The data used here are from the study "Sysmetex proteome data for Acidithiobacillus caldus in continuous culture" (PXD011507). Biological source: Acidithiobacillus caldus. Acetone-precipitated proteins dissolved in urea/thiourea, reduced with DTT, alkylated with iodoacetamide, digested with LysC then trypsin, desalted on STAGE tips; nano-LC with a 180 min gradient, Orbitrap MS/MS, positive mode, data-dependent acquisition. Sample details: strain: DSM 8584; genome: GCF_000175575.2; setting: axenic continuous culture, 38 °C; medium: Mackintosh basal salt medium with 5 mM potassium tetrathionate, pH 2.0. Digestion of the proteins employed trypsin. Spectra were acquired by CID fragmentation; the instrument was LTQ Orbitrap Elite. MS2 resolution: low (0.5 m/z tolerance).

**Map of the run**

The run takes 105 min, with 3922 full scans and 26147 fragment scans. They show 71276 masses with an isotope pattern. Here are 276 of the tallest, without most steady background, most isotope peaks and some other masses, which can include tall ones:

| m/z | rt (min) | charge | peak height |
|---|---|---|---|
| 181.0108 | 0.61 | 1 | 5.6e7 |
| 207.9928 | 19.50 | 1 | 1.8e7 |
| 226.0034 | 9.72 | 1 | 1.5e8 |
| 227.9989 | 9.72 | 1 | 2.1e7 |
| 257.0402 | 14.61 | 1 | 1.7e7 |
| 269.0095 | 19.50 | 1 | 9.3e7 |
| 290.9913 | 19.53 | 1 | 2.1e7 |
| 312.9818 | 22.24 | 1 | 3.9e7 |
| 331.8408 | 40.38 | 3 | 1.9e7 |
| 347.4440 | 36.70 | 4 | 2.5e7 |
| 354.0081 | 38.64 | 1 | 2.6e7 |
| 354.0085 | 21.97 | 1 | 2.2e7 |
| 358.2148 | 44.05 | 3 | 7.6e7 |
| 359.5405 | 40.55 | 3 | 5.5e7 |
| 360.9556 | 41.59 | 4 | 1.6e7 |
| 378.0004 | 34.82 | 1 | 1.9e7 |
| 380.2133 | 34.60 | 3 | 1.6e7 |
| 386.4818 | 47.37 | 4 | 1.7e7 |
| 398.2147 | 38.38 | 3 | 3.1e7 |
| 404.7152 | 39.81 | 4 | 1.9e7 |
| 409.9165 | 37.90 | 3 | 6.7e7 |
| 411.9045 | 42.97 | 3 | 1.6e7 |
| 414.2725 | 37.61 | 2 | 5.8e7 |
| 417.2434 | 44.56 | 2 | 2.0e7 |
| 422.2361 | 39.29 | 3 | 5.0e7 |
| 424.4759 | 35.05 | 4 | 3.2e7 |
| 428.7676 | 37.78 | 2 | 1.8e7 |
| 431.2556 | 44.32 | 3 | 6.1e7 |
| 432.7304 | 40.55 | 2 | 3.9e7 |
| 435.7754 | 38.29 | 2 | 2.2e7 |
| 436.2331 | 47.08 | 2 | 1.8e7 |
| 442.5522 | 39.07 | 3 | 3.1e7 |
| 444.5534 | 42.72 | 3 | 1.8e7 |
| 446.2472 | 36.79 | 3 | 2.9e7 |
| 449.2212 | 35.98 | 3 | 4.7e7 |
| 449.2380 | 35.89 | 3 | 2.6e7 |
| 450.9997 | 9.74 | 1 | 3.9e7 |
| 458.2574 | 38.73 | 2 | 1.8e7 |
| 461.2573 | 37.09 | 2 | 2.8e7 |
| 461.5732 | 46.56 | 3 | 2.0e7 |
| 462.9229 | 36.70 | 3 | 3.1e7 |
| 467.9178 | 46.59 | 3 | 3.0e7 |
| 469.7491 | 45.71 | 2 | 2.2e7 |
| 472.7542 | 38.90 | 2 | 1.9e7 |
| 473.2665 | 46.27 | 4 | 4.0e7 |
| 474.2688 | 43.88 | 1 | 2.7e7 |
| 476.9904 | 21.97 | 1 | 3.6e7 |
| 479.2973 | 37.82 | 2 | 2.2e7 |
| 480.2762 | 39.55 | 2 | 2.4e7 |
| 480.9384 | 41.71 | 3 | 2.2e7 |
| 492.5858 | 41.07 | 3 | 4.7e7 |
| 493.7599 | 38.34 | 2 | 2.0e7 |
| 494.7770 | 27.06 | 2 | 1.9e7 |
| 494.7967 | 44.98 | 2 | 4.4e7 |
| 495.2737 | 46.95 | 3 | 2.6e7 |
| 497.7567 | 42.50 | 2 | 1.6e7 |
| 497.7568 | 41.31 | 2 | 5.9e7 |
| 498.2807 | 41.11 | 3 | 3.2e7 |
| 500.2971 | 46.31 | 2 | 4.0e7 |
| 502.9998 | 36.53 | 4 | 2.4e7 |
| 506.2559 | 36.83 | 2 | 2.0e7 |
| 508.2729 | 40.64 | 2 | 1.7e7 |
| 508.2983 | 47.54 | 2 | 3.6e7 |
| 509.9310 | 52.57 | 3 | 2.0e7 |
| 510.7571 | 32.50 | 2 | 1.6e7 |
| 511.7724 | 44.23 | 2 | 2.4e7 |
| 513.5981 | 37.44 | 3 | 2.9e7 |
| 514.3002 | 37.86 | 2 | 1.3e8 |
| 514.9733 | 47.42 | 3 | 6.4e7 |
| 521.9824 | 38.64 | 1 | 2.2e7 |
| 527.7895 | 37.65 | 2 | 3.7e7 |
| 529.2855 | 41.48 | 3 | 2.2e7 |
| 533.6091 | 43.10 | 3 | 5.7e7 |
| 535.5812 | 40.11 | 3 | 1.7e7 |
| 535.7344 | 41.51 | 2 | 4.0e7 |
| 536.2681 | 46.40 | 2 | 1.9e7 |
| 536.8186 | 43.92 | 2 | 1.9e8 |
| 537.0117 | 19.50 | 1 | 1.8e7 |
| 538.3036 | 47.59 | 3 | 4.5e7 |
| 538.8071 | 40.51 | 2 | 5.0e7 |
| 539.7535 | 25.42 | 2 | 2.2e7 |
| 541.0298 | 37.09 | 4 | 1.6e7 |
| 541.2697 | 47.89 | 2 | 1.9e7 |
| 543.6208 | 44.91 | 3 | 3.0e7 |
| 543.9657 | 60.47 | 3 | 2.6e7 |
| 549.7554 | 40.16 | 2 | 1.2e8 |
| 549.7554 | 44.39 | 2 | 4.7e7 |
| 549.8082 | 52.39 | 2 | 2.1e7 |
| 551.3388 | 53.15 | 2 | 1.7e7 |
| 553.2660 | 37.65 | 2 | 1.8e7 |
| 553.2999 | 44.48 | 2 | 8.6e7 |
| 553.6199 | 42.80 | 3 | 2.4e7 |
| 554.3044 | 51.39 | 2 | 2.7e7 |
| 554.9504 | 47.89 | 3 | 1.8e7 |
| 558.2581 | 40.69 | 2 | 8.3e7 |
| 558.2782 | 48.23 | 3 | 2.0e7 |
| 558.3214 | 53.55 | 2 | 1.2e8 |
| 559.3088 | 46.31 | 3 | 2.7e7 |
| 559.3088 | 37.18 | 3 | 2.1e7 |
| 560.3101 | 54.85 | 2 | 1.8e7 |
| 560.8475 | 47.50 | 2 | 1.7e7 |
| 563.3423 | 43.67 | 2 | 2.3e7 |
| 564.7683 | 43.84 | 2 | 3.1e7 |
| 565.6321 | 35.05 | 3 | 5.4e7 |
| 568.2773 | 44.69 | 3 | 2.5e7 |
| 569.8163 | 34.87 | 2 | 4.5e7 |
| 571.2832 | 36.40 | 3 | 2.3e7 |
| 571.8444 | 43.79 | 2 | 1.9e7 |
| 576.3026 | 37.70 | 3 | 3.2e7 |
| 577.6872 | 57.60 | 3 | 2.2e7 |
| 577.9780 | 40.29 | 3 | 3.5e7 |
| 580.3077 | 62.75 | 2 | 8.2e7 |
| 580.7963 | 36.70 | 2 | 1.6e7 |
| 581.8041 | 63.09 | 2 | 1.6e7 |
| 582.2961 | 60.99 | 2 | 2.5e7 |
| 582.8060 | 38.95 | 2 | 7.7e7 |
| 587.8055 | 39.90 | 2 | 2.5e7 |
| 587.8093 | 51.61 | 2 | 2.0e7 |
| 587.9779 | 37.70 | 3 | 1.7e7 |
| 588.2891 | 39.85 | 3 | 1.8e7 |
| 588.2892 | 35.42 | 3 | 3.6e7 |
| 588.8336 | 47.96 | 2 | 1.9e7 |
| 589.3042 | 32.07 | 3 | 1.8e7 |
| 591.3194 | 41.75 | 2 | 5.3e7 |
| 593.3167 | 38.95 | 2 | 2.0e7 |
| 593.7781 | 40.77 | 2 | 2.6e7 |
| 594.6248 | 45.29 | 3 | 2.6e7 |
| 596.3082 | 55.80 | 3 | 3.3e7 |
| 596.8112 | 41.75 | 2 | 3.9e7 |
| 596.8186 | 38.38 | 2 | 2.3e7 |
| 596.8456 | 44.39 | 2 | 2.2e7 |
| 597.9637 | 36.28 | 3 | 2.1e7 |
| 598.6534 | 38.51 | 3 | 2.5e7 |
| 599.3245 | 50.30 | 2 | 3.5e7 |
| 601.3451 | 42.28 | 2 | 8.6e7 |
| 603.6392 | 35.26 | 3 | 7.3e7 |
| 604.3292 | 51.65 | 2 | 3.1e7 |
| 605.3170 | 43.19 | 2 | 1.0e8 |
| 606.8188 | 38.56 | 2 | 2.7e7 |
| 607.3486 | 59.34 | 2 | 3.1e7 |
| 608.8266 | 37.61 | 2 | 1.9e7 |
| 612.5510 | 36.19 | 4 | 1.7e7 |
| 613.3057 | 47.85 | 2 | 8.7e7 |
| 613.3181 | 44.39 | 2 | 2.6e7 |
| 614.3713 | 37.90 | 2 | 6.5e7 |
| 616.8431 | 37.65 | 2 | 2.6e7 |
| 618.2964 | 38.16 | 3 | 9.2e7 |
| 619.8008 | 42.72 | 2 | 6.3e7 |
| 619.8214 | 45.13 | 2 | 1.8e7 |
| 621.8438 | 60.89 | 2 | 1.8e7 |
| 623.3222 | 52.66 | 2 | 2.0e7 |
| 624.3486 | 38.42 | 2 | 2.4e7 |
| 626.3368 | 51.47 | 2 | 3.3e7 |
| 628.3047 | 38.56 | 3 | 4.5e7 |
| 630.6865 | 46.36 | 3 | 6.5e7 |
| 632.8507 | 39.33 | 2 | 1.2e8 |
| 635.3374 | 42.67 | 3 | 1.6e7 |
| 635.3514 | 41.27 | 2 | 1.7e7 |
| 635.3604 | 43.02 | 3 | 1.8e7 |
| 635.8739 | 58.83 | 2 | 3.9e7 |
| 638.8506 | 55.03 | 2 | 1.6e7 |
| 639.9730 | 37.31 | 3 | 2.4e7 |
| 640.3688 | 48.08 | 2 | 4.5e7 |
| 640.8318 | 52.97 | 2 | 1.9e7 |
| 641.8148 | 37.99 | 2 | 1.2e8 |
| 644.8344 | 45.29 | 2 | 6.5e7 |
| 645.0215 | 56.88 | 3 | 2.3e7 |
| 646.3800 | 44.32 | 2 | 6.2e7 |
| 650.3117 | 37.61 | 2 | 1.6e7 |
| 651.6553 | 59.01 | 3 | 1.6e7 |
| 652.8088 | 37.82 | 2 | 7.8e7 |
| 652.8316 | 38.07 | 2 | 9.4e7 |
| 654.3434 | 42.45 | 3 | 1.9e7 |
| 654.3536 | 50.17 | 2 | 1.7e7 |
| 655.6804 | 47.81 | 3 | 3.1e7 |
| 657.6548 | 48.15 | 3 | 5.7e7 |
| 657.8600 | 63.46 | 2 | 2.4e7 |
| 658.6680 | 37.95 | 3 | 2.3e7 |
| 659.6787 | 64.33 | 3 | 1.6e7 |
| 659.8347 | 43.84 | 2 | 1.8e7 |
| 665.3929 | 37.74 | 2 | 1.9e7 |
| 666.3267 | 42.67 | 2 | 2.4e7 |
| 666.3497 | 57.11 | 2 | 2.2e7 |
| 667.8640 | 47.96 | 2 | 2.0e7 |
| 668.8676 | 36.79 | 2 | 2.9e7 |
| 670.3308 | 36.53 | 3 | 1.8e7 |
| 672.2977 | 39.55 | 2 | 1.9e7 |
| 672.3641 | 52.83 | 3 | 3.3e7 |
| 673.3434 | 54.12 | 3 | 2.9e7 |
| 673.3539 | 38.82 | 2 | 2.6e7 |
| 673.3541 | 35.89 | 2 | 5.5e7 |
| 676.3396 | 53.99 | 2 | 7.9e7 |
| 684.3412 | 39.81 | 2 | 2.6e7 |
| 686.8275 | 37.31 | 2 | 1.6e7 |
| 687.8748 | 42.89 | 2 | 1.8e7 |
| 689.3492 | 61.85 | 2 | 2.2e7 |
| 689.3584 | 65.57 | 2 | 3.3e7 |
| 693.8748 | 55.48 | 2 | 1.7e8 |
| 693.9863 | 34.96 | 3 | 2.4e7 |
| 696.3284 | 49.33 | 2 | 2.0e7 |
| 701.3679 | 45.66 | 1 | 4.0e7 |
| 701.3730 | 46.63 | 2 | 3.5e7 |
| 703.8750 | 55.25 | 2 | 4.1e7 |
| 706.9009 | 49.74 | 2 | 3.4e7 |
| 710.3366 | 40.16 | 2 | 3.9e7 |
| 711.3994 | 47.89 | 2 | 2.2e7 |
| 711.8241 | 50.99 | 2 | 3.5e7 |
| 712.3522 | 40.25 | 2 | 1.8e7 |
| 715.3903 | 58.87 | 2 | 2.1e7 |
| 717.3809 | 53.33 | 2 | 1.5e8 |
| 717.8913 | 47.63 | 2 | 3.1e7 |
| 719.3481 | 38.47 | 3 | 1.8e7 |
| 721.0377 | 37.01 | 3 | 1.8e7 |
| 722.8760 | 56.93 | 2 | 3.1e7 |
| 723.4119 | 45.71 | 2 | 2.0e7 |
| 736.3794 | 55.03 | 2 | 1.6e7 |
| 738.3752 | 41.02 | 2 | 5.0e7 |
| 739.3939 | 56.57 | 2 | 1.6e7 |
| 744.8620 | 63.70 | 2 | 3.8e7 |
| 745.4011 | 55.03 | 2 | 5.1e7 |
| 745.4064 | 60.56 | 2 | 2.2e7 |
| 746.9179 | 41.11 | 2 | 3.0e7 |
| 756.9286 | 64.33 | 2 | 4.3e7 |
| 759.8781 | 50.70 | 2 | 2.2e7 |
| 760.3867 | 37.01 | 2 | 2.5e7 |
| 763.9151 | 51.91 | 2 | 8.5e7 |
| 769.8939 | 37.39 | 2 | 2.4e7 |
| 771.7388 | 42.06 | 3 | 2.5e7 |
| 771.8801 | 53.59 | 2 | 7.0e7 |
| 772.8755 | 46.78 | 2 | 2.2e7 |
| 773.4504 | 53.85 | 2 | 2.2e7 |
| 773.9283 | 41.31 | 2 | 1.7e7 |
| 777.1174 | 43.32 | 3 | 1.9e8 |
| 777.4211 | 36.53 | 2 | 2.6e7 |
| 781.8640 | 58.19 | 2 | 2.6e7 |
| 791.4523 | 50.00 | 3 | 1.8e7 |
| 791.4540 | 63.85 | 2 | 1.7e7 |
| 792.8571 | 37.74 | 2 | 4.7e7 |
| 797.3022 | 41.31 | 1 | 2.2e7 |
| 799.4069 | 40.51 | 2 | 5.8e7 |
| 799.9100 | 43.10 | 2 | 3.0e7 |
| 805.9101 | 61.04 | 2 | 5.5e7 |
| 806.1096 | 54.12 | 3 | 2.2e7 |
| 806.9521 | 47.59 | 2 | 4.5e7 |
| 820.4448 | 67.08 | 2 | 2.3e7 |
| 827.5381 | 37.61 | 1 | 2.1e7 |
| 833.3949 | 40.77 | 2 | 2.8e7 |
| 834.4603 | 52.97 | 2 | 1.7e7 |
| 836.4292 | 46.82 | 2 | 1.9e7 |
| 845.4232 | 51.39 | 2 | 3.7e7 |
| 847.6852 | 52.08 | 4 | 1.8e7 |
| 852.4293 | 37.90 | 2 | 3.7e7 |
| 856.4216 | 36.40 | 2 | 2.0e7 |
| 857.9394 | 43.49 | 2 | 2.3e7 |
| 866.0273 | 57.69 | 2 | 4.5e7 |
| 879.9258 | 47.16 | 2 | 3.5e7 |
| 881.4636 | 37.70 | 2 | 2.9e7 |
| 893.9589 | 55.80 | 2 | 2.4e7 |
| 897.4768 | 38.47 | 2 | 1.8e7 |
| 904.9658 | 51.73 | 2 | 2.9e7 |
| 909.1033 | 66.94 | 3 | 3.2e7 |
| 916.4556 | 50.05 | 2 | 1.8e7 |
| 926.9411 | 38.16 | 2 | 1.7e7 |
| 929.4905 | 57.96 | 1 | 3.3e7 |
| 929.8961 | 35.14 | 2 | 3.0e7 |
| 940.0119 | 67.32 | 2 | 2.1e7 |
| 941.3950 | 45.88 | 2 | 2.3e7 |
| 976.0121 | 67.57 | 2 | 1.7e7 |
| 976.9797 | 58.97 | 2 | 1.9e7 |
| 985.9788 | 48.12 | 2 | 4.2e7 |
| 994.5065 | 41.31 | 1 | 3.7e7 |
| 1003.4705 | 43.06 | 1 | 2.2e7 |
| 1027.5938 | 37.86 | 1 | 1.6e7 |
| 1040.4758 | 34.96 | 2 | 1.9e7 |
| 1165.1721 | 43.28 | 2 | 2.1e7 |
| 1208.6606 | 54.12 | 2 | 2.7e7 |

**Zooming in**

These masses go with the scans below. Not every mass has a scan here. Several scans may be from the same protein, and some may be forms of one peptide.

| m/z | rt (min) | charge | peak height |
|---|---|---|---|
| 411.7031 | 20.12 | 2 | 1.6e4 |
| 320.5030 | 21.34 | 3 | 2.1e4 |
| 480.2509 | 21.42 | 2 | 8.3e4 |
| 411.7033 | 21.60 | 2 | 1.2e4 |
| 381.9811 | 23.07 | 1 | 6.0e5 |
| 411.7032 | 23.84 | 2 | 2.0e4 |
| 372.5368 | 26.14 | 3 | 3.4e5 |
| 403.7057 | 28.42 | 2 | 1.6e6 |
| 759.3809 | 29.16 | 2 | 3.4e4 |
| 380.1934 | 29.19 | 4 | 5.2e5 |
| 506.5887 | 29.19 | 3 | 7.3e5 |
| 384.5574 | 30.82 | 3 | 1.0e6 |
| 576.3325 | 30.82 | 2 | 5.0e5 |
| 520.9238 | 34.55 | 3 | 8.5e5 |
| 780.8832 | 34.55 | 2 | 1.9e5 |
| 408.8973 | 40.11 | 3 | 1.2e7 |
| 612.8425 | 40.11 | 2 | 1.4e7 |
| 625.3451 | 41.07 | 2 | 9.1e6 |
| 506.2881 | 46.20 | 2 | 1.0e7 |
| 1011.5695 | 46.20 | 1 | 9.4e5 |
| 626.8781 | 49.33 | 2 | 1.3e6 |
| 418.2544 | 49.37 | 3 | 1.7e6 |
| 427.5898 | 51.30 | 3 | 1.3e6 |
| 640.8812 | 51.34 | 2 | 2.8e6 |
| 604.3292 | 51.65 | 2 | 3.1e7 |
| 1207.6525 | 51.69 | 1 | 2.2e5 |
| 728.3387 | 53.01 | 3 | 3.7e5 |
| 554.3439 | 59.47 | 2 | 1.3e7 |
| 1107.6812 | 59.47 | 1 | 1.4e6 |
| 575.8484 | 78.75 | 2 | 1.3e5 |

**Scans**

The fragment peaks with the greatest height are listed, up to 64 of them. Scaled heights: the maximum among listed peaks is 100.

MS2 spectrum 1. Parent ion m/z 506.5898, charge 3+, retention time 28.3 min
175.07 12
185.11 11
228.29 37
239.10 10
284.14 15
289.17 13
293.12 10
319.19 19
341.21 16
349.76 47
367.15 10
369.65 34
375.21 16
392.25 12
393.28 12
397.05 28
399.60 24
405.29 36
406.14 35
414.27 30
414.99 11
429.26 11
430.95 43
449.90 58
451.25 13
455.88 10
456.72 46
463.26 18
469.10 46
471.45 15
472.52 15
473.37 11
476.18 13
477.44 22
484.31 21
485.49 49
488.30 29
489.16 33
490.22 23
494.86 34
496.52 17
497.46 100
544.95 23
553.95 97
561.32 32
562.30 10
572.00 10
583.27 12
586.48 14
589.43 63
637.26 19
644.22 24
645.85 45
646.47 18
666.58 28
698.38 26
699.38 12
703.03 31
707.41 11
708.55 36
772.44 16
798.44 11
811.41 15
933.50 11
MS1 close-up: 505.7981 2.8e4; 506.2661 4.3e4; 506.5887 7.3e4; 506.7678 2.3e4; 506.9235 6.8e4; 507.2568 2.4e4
Likeliest peptide: INLAHGTPEEHGSR
How sure: 99%
Marked peaks: 175.07 (y(1)), 228.29 (b(2)), 319.19 (y(3)), 341.21 (b(3)), 369.65 (y(10)+++), 430.95 (y(12)+++), 456.72 (y(8)++), 469.10 (y(13)+++), 485.49 (y(9)++), 553.95 (y(10)++), 589.43 (y(11)++), 645.85 (y(12)++), 703.03 (y(13)++), 707.41 (b(7)), 811.41 (y(7)), 933.50 (b(9))

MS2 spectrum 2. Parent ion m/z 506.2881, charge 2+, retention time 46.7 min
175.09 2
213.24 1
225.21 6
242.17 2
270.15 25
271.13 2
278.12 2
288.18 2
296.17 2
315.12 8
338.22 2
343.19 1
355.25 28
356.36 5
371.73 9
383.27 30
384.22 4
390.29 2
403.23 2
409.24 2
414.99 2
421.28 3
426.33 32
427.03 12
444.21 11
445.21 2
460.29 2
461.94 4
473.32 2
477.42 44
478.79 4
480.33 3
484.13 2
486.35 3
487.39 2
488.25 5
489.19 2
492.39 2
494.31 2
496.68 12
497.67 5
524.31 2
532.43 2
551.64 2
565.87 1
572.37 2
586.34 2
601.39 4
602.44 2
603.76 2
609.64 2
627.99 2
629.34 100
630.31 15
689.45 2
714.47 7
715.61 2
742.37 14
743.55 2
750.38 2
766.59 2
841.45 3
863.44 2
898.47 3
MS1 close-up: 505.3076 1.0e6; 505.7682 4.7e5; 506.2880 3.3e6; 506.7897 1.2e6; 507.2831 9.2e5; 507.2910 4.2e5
Likeliest peptide: IGVLPEPMR
How sure: 99%
Marked peaks: 175.09 (y(1)), 242.17 (a(3)), 270.15 (b(3)), 288.18 (y(2)-H2O), 315.12 (y(5)++), 355.25 (a(4)), 371.73 (y(6)++), 383.27 (b(4)), 384.22 (b(4) 13C), 403.23 (y(3)), 421.28 (y(7)++), 480.33 (b(5)), 629.34 (y(5)), 630.31 (y(5) 13C), 742.37 (y(6)), 743.55 (y(6) 13C), 841.45 (y(7)), 898.47 (y(8))

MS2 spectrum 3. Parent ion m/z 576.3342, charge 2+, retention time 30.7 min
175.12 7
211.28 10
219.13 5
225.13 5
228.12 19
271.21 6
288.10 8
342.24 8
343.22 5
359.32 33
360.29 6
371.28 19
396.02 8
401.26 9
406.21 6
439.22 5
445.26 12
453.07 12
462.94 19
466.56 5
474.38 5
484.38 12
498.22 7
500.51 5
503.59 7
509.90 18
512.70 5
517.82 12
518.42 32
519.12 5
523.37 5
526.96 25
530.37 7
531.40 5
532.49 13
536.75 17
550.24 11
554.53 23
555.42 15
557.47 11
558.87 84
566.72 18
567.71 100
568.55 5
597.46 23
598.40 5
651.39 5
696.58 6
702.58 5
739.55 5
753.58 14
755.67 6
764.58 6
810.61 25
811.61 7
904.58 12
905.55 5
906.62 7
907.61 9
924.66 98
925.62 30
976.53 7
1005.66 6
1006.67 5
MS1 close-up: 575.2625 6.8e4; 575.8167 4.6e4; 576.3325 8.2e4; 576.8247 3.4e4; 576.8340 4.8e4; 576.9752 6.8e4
Likeliest peptide: VQNGGVLLSHK
How sure: 99%
Marked peaks: 211.28 (b(2)-NH3), 228.12 (b(2)), 342.24 (b(3)), 371.28 (y(3)), 439.22 (b(5)-NH3), 462.94 (y(9)++), 484.38 (y(4)), 526.96 (y(10)++), 555.42 (b(6)), 567.71 (precursor-H2O++), 597.46 (y(5)), 598.40 (y(5) 13C), 651.39 (b(7)-NH3), 696.58 (y(6)), 753.58 (y(7)), 764.58 (b(8)-NH3), 810.61 (y(8)), 811.61 (y(8) 13C), 906.62 (y(9)-H2O), 907.61 (y(9)-NH3), 924.66 (y(9)), 925.62 (y(9) 13C), 1005.66 (b(10))

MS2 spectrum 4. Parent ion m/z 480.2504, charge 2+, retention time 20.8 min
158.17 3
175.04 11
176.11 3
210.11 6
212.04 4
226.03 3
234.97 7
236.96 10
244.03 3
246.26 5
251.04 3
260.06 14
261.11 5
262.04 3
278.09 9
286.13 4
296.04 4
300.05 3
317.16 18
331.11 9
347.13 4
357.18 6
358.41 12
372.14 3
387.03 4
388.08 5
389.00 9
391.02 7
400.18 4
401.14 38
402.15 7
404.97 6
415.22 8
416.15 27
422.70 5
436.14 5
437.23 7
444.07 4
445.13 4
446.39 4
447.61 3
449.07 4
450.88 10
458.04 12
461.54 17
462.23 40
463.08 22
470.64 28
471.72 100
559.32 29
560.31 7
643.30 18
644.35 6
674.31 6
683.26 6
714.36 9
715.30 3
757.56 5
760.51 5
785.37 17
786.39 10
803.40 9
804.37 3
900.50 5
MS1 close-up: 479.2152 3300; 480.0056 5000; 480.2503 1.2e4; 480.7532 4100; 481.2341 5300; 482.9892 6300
Likeliest peptide: REDIEAAR
How sure: 99%
Marked peaks: 158.17 (y(1)-NH3), 175.04 (y(1)), 246.26 (y(2)), 286.13 (b(2)), 317.16 (y(3)), 401.14 (b(3)), 471.72 (precursor-H2O++), 559.32 (y(5)), 560.31 (y(5) 13C), 643.30 (b(5)), 644.35 (b(5) 13C), 674.31 (y(6)), 714.36 (b(6)), 715.30 (b(6) 13C), 785.37 (b(7)), 803.40 (y(7)), 804.37 (y(7) 13C)

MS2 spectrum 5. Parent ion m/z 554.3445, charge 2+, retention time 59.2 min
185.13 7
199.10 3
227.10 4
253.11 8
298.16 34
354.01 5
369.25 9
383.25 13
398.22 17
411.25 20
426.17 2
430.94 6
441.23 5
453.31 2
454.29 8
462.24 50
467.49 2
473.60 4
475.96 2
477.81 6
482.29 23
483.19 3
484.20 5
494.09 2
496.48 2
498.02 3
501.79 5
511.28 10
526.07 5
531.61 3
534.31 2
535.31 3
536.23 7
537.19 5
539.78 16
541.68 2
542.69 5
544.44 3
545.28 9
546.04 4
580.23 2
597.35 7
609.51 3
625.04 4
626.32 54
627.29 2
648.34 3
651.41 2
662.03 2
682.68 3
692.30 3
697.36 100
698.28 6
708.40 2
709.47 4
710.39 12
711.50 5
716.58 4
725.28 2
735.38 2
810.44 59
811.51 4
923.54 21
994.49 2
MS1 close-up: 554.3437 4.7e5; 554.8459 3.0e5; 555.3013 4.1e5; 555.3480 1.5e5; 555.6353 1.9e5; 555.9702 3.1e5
Likeliest peptide: LAILADLPGPK
How sure: 99%
Marked peaks: 185.13 (b(2)), 227.10 (y(2)-NH3), 298.16 (b(3)), 383.25 (a(4)), 398.22 (y(4)), 411.25 (b(4)), 454.29 (a(5)), 462.24 (y(9)++), 482.29 (b(5)), 483.19 (b(5) 13C), 511.28 (y(5)), 545.28 (precursor-H2O++), 597.35 (b(6)), 626.32 (y(6)), 627.29 (y(6) 13C), 692.30 (b(7)-H2O), 697.36 (y(7)), 698.28 (y(7) 13C), 710.39 (b(7)), 711.50 (b(7) 13C), 810.44 (y(8)), 811.51 (y(8) 13C), 923.54 (y(9)), 994.49 (y(10))

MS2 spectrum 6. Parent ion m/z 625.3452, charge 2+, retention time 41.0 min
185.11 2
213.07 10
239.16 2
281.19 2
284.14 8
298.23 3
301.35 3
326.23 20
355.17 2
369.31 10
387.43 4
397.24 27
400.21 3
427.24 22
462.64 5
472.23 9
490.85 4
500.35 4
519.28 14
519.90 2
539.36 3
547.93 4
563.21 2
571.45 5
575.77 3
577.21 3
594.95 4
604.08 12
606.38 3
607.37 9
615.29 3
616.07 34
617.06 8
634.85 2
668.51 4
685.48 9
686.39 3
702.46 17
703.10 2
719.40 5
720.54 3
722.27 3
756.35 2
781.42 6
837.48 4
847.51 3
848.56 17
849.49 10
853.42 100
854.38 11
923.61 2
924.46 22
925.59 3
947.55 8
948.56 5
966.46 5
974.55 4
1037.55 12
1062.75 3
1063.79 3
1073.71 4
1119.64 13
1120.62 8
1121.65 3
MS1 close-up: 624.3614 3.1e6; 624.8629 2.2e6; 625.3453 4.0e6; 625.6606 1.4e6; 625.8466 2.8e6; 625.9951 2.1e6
Likeliest peptide: VLLAPPDANPDK
How sure: 90%
Marked peaks: 185.11 (a(2)), 213.07 (b(2)), 298.23 (a(3)), 326.23 (b(3)), 369.31 (a(4)), 397.24 (b(4)), 427.24 (y(8)++), 519.28 (y(10)++), 575.77 (y(11)++), 616.07 (precursor-H2O++), 756.35 (y(7)), 853.42 (y(8)), 854.38 (y(8) 13C), 924.46 (y(9)), 925.59 (y(9) 13C), 1037.55 (y(10))

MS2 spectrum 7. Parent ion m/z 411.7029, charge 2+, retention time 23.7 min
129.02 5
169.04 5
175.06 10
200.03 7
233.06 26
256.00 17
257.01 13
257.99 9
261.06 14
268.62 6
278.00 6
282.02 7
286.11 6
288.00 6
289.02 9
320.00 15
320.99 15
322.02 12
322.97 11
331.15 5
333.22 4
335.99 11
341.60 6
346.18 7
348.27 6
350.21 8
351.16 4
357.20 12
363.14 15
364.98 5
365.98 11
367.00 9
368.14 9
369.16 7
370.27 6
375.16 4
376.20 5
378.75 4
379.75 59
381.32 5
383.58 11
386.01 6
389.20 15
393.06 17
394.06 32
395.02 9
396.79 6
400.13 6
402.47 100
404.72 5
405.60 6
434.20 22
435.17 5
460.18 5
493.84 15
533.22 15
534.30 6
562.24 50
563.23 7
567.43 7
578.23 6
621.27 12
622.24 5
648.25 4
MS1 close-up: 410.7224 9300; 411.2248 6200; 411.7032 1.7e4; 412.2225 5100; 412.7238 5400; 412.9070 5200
Likeliest peptide: M[Oxidation]IQAGMR
How sure: 90%
Marked peaks: 175.06 (y(1)), 233.06 (a(2)), 261.06 (b(2)), 346.18 (y(3)-NH3), 363.14 (y(3)), 389.20 (b(3)), 402.47 (precursor-H2O++), 434.20 (y(4)), 435.17 (y(4) 13C), 460.18 (b(4)), 562.24 (y(5)), 563.23 (y(5) 13C), 648.25 (b(6))

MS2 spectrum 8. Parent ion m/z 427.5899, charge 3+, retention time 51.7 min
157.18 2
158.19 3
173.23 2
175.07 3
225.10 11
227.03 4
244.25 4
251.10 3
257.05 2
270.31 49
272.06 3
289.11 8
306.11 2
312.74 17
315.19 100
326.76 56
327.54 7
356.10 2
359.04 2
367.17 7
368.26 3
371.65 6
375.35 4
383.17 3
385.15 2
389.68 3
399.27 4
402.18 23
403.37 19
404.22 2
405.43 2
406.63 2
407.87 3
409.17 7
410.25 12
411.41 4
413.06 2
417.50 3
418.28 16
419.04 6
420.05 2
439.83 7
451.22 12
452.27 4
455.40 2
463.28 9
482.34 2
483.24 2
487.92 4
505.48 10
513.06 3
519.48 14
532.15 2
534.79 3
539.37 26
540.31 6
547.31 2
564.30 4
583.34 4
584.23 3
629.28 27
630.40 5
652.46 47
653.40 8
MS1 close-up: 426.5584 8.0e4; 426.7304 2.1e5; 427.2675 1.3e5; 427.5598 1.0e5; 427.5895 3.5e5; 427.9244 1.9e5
Compared with scan 2, the neutral mass is about 269.19 Da heavier. Recurring here: that scan's y(1), y(5) and y(5)++. Shifted by that mass: scan 2's b(3) to 539.37 (b(5) here), b(4) to 652.46 (b(6) here).
Likeliest peptide: IRIGVLPEPMR
How sure: 99%
Marked peaks: 175.07 (y(1)), 270.31 (b(5)++ or b(2)), 315.19 (y(5)++), 326.76 (b(6)++), 539.37 (b(5)), 540.31 (b(5) 13C), 629.28 (y(5)), 630.40 (y(5) 13C), 652.46 (b(6)), 653.40 (b(6) 13C)

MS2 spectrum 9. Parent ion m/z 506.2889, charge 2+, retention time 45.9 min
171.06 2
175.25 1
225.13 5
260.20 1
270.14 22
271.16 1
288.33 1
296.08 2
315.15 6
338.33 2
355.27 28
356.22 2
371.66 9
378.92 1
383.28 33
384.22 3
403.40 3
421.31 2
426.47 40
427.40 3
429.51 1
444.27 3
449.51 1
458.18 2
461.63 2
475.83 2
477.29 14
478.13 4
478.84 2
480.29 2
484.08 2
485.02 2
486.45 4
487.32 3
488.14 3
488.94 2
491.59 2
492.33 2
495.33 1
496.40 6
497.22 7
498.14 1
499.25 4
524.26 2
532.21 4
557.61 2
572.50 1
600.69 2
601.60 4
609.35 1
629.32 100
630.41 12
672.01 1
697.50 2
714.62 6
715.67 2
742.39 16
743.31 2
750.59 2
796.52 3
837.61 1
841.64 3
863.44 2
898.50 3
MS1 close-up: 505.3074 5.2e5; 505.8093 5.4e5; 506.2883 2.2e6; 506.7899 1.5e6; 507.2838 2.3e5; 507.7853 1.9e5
Same precursor as scan 2. Recurring here: that scan's b(4), b(5), y(5), y(5)++, y(6), y(6)++, y(7)++ and y(8).
Likeliest peptide: IGVLPEPMR
How sure: 99%
Marked peaks: 270.14 (b(3)), 315.15 (y(5)++), 355.27 (a(4)), 371.66 (y(6)++), 383.28 (b(4)), 384.22 (b(4) 13C), 421.31 (y(7)++), 480.29 (b(5)), 532.21 (y(4)), 629.32 (y(5)), 630.41 (y(5) 13C), 742.39 (y(6)), 743.31 (y(6) 13C), 898.50 (y(8))

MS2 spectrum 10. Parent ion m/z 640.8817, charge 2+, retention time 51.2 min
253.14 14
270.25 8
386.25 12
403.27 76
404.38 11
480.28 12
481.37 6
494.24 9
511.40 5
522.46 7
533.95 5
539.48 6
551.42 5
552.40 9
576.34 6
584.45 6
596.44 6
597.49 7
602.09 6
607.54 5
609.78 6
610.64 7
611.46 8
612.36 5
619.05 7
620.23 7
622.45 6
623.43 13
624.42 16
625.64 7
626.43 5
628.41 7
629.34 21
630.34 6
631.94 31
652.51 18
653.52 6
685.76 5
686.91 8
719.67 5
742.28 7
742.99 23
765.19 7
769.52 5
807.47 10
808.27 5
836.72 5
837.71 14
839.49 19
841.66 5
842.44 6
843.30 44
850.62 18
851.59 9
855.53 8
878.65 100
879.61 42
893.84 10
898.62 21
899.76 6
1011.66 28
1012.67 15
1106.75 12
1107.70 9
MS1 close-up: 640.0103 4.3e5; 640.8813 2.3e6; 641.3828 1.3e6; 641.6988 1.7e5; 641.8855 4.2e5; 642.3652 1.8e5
The same neutral mass as scan 8, in a different charge state and at about the same time. The peaks in common include scan 8's b(5), b(6) and y(5).
Likeliest peptide: IRIGVLPEPMR
How sure: 99%
Marked peaks: 253.14 (b(2)-NH3), 270.25 (b(2)), 386.25 (y(3)-NH3), 403.27 (y(3)), 404.38 (y(3) 13C), 522.46 (b(5)-NH3), 539.48 (b(5)), 584.45 (y(10)++), 611.46 (y(5)-H2O), 629.34 (y(5)), 630.34 (y(5) 13C), 631.94 (precursor-H2O++), 652.51 (b(6)), 653.52 (b(6) 13C), 841.66 (y(7)), 850.62 (a(8)), 878.65 (b(8)), 879.61 (b(8) 13C), 898.62 (y(8)), 899.76 (y(8) 13C), 1011.66 (y(9)), 1012.67 (y(9) 13C), 1106.75 (b(10)), 1107.70 (b(10) 13C)

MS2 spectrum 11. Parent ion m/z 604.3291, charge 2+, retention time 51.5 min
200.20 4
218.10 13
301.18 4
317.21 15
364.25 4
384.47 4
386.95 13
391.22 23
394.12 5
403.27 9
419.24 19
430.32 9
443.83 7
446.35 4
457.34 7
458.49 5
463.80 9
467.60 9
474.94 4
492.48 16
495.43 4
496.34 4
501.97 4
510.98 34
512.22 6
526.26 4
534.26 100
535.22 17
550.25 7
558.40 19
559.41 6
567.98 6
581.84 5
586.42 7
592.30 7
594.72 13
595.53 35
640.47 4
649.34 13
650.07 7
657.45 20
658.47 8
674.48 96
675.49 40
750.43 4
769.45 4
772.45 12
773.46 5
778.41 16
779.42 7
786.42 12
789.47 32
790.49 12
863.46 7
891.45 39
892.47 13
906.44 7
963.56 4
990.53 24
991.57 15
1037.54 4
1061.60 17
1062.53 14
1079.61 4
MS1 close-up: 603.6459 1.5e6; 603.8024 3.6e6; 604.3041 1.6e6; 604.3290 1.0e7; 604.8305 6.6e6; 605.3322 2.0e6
Likeliest peptide: [Gln->pyro-Glu]-QLGHDPFIVAK
How sure: 99%
Marked peaks: 200.20 (y(2)-H2O), 218.10 (y(2)), 317.21 (y(3)), 391.22 (a(4)), 419.24 (b(4)), 430.32 (y(4)), 463.80 (y(8)++), 492.48 (y(9)++), 534.26 (b(5)), 535.22 (b(5) 13C), 595.53 (precursor-H2O++), 657.45 (y(6)-NH3), 658.47 (y(6)-NH3 13C), 674.48 (y(6)), 675.49 (y(6) 13C), 750.43 (a(7)), 772.45 (y(7)-NH3), 773.46 (y(7)-NH3 13C), 778.41 (b(7)), 779.42 (b(7) 13C), 789.47 (y(7)), 790.49 (y(7) 13C), 863.46 (a(8)), 891.45 (b(8)), 892.47 (b(8) 13C), 990.53 (b(9)), 991.57 (b(9) 13C), 1061.60 (b(10)), 1062.53 (b(10) 13C), 1079.61 (y(10)-NH3)

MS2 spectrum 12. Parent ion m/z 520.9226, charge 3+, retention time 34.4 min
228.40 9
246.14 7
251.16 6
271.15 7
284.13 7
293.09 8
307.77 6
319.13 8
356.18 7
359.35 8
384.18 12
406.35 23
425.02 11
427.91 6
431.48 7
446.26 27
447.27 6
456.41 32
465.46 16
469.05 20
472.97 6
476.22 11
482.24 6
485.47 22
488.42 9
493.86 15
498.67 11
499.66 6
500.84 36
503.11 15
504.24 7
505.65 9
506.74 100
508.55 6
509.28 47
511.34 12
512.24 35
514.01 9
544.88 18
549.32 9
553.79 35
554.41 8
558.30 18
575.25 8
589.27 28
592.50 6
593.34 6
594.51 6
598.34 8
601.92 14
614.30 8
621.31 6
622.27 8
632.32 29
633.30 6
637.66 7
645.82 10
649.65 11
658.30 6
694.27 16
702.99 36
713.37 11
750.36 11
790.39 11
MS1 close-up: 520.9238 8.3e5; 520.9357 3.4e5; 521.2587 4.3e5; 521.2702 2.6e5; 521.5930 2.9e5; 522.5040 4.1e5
Against scan 1, the neutral mass is about 43.00 Da heavier. Shared peaks include that scan's y(9)++, y(11)++, y(12)++ and y(13)++. Shifted by that mass: that scan's b(2) to 271.15, b(3) to 384.18, b(7) to 750.36.
Likeliest peptide: [Carbamyl]-INLAHGTPEEHGSR
How sure: 85%
Marked peaks: 271.15 (b(2)), 384.18 (b(3)), 406.35 (y(7)++), 456.41 (y(4)), 485.47 (y(9)++), 589.27 (y(11)++), 592.50 (b(5)), 645.82 (y(12)++), 649.65 (b(6)), 694.27 (b(13)++ or y(13)-H2O++), 702.99 (y(13)++), 750.36 (b(7))

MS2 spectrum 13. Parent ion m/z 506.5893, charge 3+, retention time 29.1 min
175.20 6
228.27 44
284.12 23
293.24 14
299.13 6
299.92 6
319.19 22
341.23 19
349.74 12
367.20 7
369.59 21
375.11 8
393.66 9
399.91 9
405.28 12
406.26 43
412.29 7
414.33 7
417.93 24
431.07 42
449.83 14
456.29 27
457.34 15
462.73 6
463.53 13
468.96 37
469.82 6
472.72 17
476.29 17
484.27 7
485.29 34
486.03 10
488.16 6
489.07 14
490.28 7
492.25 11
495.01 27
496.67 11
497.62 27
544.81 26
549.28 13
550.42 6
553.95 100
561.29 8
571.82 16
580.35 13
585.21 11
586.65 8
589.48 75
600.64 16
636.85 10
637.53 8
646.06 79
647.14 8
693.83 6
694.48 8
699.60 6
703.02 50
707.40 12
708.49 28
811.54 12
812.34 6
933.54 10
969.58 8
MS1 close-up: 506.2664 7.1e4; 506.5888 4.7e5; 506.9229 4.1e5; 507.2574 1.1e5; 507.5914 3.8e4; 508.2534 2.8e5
The same precursor as scan 1. Recurring here: that scan's y(7), y(9)++, y(10)++, y(11)++, y(12)++, y(12)+++, y(13)++ and y(13)+++.
Likeliest peptide: INLAHGTPEEHGSR
How sure: 99%
Marked peaks: 175.20 (y(1)), 228.27 (b(2)), 293.24 (y(5)++), 319.19 (y(3)), 341.23 (b(3)), 406.26 (y(7)++), 412.29 (b(4)), 431.07 (y(12)+++), 456.29 (y(4)), 468.96 (y(13)+++), 485.29 (y(9)++), 549.28 (b(5)), 550.42 (b(5) 13C), 553.95 (y(10)++), 585.21 (y(5)), 589.48 (y(11)++), 600.64 (b(11)++), 646.06 (y(12)++), 693.83 (y(13)-H2O++), 703.02 (y(13)++), 707.40 (b(7)), 811.54 (y(7)), 812.34 (y(7) 13C), 933.54 (b(9)), 969.58 (y(9))

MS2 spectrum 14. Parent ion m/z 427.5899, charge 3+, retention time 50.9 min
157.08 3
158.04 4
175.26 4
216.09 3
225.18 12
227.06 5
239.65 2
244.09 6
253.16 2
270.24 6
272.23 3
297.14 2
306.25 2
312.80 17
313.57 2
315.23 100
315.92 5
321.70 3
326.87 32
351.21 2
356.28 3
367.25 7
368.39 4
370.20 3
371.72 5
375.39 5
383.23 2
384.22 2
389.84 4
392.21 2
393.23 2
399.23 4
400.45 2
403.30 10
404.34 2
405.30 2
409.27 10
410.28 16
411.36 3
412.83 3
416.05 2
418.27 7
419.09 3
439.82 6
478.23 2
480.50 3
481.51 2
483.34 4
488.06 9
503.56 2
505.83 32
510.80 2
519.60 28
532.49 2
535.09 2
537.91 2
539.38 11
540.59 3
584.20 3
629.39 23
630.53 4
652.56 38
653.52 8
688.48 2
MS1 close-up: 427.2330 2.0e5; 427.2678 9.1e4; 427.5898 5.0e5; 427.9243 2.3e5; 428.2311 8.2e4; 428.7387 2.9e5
The same precursor as scan 8. Shared peaks include that scan's b(5), b(6), b(6)++, y(1), y(5) and y(5)++.
Likeliest peptide: IRIGVLPEPMR
How sure: 99%
Marked peaks: 175.26 (y(1)), 306.25 (y(2)), 315.23 (y(5)++), 326.87 (b(6)++), 371.72 (y(6)++), 403.30 (y(3)), 404.34 (y(3) 13C), 439.82 (b(8)++), 505.83 (y(9)++), 539.38 (b(5)), 629.39 (y(5)), 630.53 (y(5) 13C), 652.56 (b(6)), 653.52 (b(6) 13C)

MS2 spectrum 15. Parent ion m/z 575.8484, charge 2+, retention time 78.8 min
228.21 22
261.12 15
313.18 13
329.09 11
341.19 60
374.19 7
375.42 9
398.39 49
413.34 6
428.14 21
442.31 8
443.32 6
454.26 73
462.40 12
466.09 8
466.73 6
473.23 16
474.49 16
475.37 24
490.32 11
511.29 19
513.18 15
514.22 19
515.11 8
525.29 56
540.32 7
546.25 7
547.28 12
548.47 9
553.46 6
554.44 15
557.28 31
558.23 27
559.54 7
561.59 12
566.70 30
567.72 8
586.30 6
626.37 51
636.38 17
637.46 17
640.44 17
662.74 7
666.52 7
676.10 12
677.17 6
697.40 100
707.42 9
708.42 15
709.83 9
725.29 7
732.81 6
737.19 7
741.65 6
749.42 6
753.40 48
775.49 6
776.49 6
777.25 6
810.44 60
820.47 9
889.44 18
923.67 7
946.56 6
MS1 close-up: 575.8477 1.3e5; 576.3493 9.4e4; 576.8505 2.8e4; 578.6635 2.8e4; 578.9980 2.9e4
Compared with scan 5, this peptide measures about 43.01 Da heavier. Shared peaks include scan 5's y(4), y(5), y(6), y(7), y(8), y(9) and y(9)++. Moved by the same mass: that scan's b(2) to 228.21, b(3) to 341.19, b(4) to 454.26, b(5) to 525.29, b(6) to 640.44.
Likeliest peptide: [Carbamyl]-LAILADLPGPK
How sure: 90%
Marked peaks: 228.21 (b(2)), 313.18 (a(3)), 341.19 (b(3)), 398.39 (y(4)), 454.26 (b(4)), 462.40 (y(9)++), 511.29 (y(5)), 525.29 (b(5)), 566.70 (precursor-H2O++), 626.37 (y(6)), 640.44 (b(6)), 697.40 (y(7)), 753.40 (b(7)), 810.44 (y(8)), 889.44 (b(9)-H2O), 923.67 (y(9))

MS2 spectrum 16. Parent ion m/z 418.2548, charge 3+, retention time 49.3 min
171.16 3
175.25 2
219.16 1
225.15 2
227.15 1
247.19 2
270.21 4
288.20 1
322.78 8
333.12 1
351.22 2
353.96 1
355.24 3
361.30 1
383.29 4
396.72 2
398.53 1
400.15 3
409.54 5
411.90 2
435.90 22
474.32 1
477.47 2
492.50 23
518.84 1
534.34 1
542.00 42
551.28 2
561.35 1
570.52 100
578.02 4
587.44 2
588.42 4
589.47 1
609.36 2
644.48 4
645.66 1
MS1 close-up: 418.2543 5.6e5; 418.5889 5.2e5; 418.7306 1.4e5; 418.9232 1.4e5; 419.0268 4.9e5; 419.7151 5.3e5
Compared with scan 9, the neutral mass is about 241.18 Da heavier. Recurring here: that scan's b(3) and b(4). Shifted by that mass, divided by the ion's charge: scan 9's y(5)++ to 435.90 (y(7)++ here), y(6)++ to 492.50 (y(8)++ here), y(7)++ to 542.00 (y(9)++ here).
Likeliest peptide: IGVLPEPMRLK
How sure: 99%
Marked peaks: 171.16 (b(2)), 270.21 (b(3)), 383.29 (b(4)), 435.90 (y(7)++), 492.50 (y(8)++), 542.00 (y(9)++), 570.52 (y(10)++), 644.48 (y(5)), 645.66 (y(5) 13C)

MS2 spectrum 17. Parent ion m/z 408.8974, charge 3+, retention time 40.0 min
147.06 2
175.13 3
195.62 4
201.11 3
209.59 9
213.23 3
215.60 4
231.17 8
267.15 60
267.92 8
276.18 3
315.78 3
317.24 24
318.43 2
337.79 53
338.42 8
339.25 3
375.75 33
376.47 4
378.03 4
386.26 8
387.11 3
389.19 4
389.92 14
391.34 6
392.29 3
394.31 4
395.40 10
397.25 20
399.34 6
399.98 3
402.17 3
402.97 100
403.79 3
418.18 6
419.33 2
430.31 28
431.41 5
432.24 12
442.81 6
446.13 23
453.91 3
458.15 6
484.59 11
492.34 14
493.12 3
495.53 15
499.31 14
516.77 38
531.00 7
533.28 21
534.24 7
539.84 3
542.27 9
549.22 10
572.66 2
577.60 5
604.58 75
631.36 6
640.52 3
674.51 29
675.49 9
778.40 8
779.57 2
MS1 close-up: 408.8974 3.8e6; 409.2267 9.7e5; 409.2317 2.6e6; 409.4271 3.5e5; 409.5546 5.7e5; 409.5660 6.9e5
Compared with scan 11, the neutral mass is about 17.03 Da heavier. Shared peaks include scan 11's y(3), y(4), y(6) and y(9)++.
Likeliest peptide: QLGHDPFIVAK
How sure: 99%
Marked peaks: 147.06 (y(1)), 267.15 (b(5)-H2O++), 276.18 (b(5)++), 317.24 (y(3)), 337.79 (y(6)++), 386.26 (y(7)-H2O++), 395.40 (y(7)++), 402.97 (precursor-H2O+++), 430.31 (y(4)), 431.41 (y(4) 13C), 492.34 (y(9)++), 495.53 (b(9)-H2O++), 533.28 (b(5)-H2O), 534.24 (b(5)-H2O 13C), 549.22 (y(10)++), 674.51 (y(6)), 675.49 (y(6) 13C)

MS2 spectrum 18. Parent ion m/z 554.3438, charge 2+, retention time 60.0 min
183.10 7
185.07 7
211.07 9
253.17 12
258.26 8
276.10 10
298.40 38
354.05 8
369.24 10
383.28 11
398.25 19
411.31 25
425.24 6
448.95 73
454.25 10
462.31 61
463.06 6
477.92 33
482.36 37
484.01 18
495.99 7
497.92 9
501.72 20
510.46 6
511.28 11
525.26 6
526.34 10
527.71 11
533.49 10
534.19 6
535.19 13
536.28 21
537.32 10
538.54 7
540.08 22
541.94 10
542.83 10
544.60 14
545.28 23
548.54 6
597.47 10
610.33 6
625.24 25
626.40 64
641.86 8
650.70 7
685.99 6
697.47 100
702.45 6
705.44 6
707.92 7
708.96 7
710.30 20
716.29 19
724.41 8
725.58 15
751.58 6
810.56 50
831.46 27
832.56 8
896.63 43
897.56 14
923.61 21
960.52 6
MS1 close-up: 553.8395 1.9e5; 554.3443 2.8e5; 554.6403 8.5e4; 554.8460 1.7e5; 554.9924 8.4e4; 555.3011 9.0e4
Same precursor as scan 5. The peaks in common include that scan's b(6), y(4), y(5), y(6), y(7), y(8), y(9) and y(9)++.
Likeliest peptide: LAILADLPGPK
How sure: 99%
Marked peaks: 185.07 (b(2)), 298.40 (b(3)), 383.28 (a(4)), 398.25 (y(4)), 411.31 (b(4)), 462.31 (y(9)++), 482.36 (b(5)), 497.92 (y(10)++), 511.28 (y(5)), 545.28 (precursor-H2O++), 597.47 (b(6)), 626.40 (y(6)), 697.47 (y(7)), 810.56 (y(8)), 923.61 (y(9))

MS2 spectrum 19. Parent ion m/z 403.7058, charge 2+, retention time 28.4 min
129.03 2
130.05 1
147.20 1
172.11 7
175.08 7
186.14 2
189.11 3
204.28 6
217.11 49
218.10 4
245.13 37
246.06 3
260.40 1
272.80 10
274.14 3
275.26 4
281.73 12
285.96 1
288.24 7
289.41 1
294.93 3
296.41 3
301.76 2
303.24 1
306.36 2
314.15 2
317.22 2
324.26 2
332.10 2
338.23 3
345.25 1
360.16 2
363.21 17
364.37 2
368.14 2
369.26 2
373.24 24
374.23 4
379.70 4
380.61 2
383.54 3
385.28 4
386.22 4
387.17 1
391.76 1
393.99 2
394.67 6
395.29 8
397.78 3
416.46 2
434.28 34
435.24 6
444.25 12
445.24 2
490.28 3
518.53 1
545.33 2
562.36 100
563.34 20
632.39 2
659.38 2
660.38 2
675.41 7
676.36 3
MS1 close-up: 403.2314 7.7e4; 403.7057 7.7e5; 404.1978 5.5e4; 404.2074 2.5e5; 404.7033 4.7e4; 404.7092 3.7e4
Relative to scan 7, the neutral mass is about 15.99 Da lighter. Shared peaks include scan 7's y(1), y(3), y(4) and y(5). Shifted by that mass: scan 7's b(2) to 245.13, b(3) to 373.24, b(4) to 444.25, b(6) to 632.39.
Likeliest peptide: MIQAGMR
How sure: 99%
Marked peaks: 175.08 (y(1)), 217.11 (a(2)), 245.13 (b(2)), 281.73 (y(5)++), 288.24 (y(2)-H2O), 338.23 (y(6)++), 363.21 (y(3)), 364.37 (y(3) 13C), 373.24 (b(3)), 374.23 (b(3) 13C), 434.28 (y(4)), 435.24 (y(4) 13C), 444.25 (b(4)), 445.24 (b(4) 13C), 545.33 (y(5)-NH3), 562.36 (y(5)), 563.34 (y(5) 13C), 632.39 (b(6)), 675.41 (y(6)), 676.36 (y(6) 13C)

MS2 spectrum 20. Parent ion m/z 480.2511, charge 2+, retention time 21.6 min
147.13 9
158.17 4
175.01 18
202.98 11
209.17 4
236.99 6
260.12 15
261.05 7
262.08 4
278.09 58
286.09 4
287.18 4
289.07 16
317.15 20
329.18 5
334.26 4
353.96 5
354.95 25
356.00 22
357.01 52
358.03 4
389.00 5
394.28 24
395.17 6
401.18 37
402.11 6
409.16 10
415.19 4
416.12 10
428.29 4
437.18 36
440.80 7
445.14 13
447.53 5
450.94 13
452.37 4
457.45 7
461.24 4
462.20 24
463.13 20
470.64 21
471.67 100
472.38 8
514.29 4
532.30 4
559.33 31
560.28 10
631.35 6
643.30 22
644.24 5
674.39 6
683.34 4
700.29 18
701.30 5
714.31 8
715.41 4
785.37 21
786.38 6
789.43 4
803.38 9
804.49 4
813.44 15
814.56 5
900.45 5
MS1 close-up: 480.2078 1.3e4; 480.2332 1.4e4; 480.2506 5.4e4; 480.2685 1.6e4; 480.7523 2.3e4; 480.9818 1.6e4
Same precursor as scan 4. The peaks in common include scan 4's b(5), b(6), b(7), y(1), y(3), y(5), y(6) and y(7).
Likeliest peptide: REDIEAAR
How sure: 99%
Marked peaks: 158.17 (y(1)-NH3), 175.01 (y(1)), 286.09 (b(2)), 317.15 (y(3)), 401.18 (b(3)), 402.11 (b(3) 13C), 428.29 (y(4)-H2O), 471.67 (precursor-H2O++), 514.29 (b(4)), 559.33 (y(5)), 560.28 (y(5) 13C), 643.30 (b(5)), 644.24 (b(5) 13C), 674.39 (y(6)), 714.31 (b(6)), 715.41 (b(6) 13C), 785.37 (b(7)), 803.38 (y(7)), 804.49 (y(7) 13C)

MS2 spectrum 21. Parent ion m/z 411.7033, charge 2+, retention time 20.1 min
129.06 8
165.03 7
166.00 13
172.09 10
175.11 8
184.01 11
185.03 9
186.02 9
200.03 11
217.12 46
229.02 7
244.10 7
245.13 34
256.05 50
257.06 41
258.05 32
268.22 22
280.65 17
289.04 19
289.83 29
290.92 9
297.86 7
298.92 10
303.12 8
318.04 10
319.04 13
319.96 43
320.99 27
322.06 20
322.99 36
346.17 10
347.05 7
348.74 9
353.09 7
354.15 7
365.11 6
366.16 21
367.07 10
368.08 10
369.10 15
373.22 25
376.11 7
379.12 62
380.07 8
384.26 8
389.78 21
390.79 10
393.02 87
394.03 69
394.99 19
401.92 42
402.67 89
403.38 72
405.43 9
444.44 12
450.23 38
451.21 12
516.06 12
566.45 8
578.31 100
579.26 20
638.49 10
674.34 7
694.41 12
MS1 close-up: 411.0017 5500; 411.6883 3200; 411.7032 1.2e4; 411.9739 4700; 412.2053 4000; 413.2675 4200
Against scan 19, this peptide measures about 16.00 Da heavier. Recurring here: that scan's b(2), b(3) and y(1). Moved by the same mass, divided by the ion's charge: scan 19's y(3) to 379.12, y(4) to 450.23, y(5) to 578.31, y(5)++ to 289.83, y(6)++ to 346.17.
Likeliest peptide: MIQAGM[Oxidation]R
How sure: 99%
Marked peaks: 175.11 (y(1)), 217.12 (a(2)), 245.13 (b(2)), 289.83 (y(5)++), 346.17 (y(6)++), 373.22 (b(3)), 379.12 (y(3)), 380.07 (y(3) 13C), 402.67 (precursor-H2O++), 450.23 (y(4)), 451.21 (y(4) 13C), 578.31 (y(5)), 579.26 (y(5) 13C), 674.34 (y(6)-NH3)

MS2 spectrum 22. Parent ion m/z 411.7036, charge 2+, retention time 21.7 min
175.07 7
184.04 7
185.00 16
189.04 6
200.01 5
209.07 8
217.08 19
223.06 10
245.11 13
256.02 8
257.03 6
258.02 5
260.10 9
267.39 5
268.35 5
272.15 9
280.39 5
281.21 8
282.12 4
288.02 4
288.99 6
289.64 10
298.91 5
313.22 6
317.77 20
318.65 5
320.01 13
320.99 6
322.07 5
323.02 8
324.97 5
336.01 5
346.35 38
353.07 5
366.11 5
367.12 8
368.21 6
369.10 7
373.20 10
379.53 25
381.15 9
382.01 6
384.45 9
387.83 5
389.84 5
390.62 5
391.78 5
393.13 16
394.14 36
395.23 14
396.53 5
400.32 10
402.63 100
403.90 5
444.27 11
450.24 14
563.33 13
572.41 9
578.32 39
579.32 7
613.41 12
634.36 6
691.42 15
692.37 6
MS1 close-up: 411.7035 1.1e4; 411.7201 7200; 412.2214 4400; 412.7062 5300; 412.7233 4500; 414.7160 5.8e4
The same precursor as scan 21, but 2 min later. Recurring here: that scan's b(2), b(3), y(1), y(4), y(5), y(5)++ and y(6)++.
Likeliest peptide: MIQAGM[Oxidation]R
How sure: 98%
Marked peaks: 175.07 (y(1)), 217.08 (a(2)), 245.11 (b(2)), 289.64 (y(5)++), 346.35 (y(6)++), 373.20 (b(3)), 402.63 (precursor-H2O++), 444.27 (b(4)), 450.24 (y(4)), 578.32 (y(5)), 579.32 (y(5) 13C), 691.42 (y(6)), 692.37 (y(6) 13C)

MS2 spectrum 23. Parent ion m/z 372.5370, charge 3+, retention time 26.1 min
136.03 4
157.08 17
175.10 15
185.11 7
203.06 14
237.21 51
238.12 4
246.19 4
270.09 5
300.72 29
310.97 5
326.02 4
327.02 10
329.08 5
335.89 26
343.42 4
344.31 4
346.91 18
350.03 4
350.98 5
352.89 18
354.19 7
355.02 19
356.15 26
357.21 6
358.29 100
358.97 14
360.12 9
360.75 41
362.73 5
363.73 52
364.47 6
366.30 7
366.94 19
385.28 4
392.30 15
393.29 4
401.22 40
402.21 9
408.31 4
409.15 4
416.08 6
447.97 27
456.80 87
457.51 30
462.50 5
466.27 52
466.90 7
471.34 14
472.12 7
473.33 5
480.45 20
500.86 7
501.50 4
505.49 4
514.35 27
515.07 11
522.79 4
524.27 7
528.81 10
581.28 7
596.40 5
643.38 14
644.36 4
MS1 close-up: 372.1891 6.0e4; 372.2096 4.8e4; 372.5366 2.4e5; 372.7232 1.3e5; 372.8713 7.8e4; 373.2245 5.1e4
Relative to scan 20, this peptide measures about 156.10 Da heavier. Shared peaks include that scan's b(3), b(4), b(5) and y(1).
Likeliest peptide: REDIEAARR
How sure: 99%
Marked peaks: 175.10 (y(1)), 237.21 (y(4)++), 366.94 (precursor-H2O+++), 401.22 (b(3)), 471.34 (b(8)++ or y(8)-H2O++), 480.45 (y(8)++), 514.35 (b(4)), 643.38 (b(5)), 644.36 (b(5) 13C)

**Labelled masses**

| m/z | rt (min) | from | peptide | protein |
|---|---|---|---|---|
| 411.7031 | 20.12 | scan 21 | MIQAGM[Oxidation]R | Pyruvate kinase (A0A1E7YSB5) |
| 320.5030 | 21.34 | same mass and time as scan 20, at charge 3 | REDIEAAR | Pyruvate kinase (A0A1E7YSB5) |
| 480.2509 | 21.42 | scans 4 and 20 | REDIEAAR | Pyruvate kinase (A0A1E7YSB5) |
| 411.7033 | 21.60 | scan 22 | MIQAGM[Oxidation]R | Pyruvate kinase (A0A1E7YSB5) |
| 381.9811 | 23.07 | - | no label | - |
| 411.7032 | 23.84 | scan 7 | M[Oxidation]IQAGMR | Pyruvate kinase (A0A1E7YSB5) |
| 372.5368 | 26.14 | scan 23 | REDIEAARR | Pyruvate kinase (A0A1E7YSB5) |
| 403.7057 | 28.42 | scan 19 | MIQAGMR | Pyruvate kinase (A0A1E7YSB5) |
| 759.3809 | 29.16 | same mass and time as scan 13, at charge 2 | INLAHGTPEEHGSR | Pyruvate kinase (A0A1E7YSB5) |
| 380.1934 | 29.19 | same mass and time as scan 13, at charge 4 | INLAHGTPEEHGSR | Pyruvate kinase (A0A1E7YSB5) |
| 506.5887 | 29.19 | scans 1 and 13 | INLAHGTPEEHGSR | Pyruvate kinase (A0A1E7YSB5) |
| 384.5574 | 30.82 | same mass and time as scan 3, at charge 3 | VQNGGVLLSHK | Pyruvate kinase (A0A1E7YSB5) |
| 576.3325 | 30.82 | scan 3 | VQNGGVLLSHK | Pyruvate kinase (A0A1E7YSB5) |
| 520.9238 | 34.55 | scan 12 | [Carbamyl]-INLAHGTPEEHGSR | Pyruvate kinase (A0A1E7YSB5) |
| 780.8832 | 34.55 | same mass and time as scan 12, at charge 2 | [Carbamyl]-INLAHGTPEEHGSR | Pyruvate kinase (A0A1E7YSB5) |
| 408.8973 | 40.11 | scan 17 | QLGHDPFIVAK | Pyruvate kinase (A0A1E7YSB5) |
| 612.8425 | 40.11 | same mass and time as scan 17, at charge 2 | QLGHDPFIVAK | Pyruvate kinase (A0A1E7YSB5) |
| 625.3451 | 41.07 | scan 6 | VLLAPPDANPDK | Pyruvate kinase (A0A1E7YSB5) |
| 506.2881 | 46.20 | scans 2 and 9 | IGVLPEPMR | Pyruvate kinase (A0A1E7YSB5) |
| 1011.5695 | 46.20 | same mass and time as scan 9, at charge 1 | IGVLPEPMR | Pyruvate kinase (A0A1E7YSB5) |
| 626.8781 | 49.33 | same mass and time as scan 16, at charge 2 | IGVLPEPMRLK | Pyruvate kinase (A0A1E7YSB5) |
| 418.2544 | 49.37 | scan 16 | IGVLPEPMRLK | Pyruvate kinase (A0A1E7YSB5) |
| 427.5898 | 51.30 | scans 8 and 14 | IRIGVLPEPMR | Pyruvate kinase (A0A1E7YSB5) |
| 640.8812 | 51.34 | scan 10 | IRIGVLPEPMR | Pyruvate kinase (A0A1E7YSB5) |
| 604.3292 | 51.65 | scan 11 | [Gln->pyro-Glu]-QLGHDPFIVAK | Pyruvate kinase (A0A1E7YSB5) |
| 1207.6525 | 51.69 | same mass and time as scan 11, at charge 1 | [Gln->pyro-Glu]-QLGHDPFIVAK | Pyruvate kinase (A0A1E7YSB5) |
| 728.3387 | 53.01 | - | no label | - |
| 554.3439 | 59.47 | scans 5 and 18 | LAILADLPGPK | Pyruvate kinase (A0A1E7YSB5) |
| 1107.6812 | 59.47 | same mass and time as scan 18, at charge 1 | LAILADLPGPK | Pyruvate kinase (A0A1E7YSB5) |
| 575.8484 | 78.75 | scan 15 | [Carbamyl]-LAILADLPGPK | Pyruvate kinase (A0A1E7YSB5) |

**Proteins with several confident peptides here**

- Scans 1, 2, 3, 4, 5, 6, 7, 8, 9, 10, 11, 12, 13, 14, 15, 16, 17, 18, 19, 20, 21, 22 and 23: 11 peptides of Pyruvate kinase (BAE30_14295, A0A1E7YSB5). These scans cover residues 27-33, 37-50, 65-88, 93-104, 167-177, 218-226 and 230-240 of its 505 residues.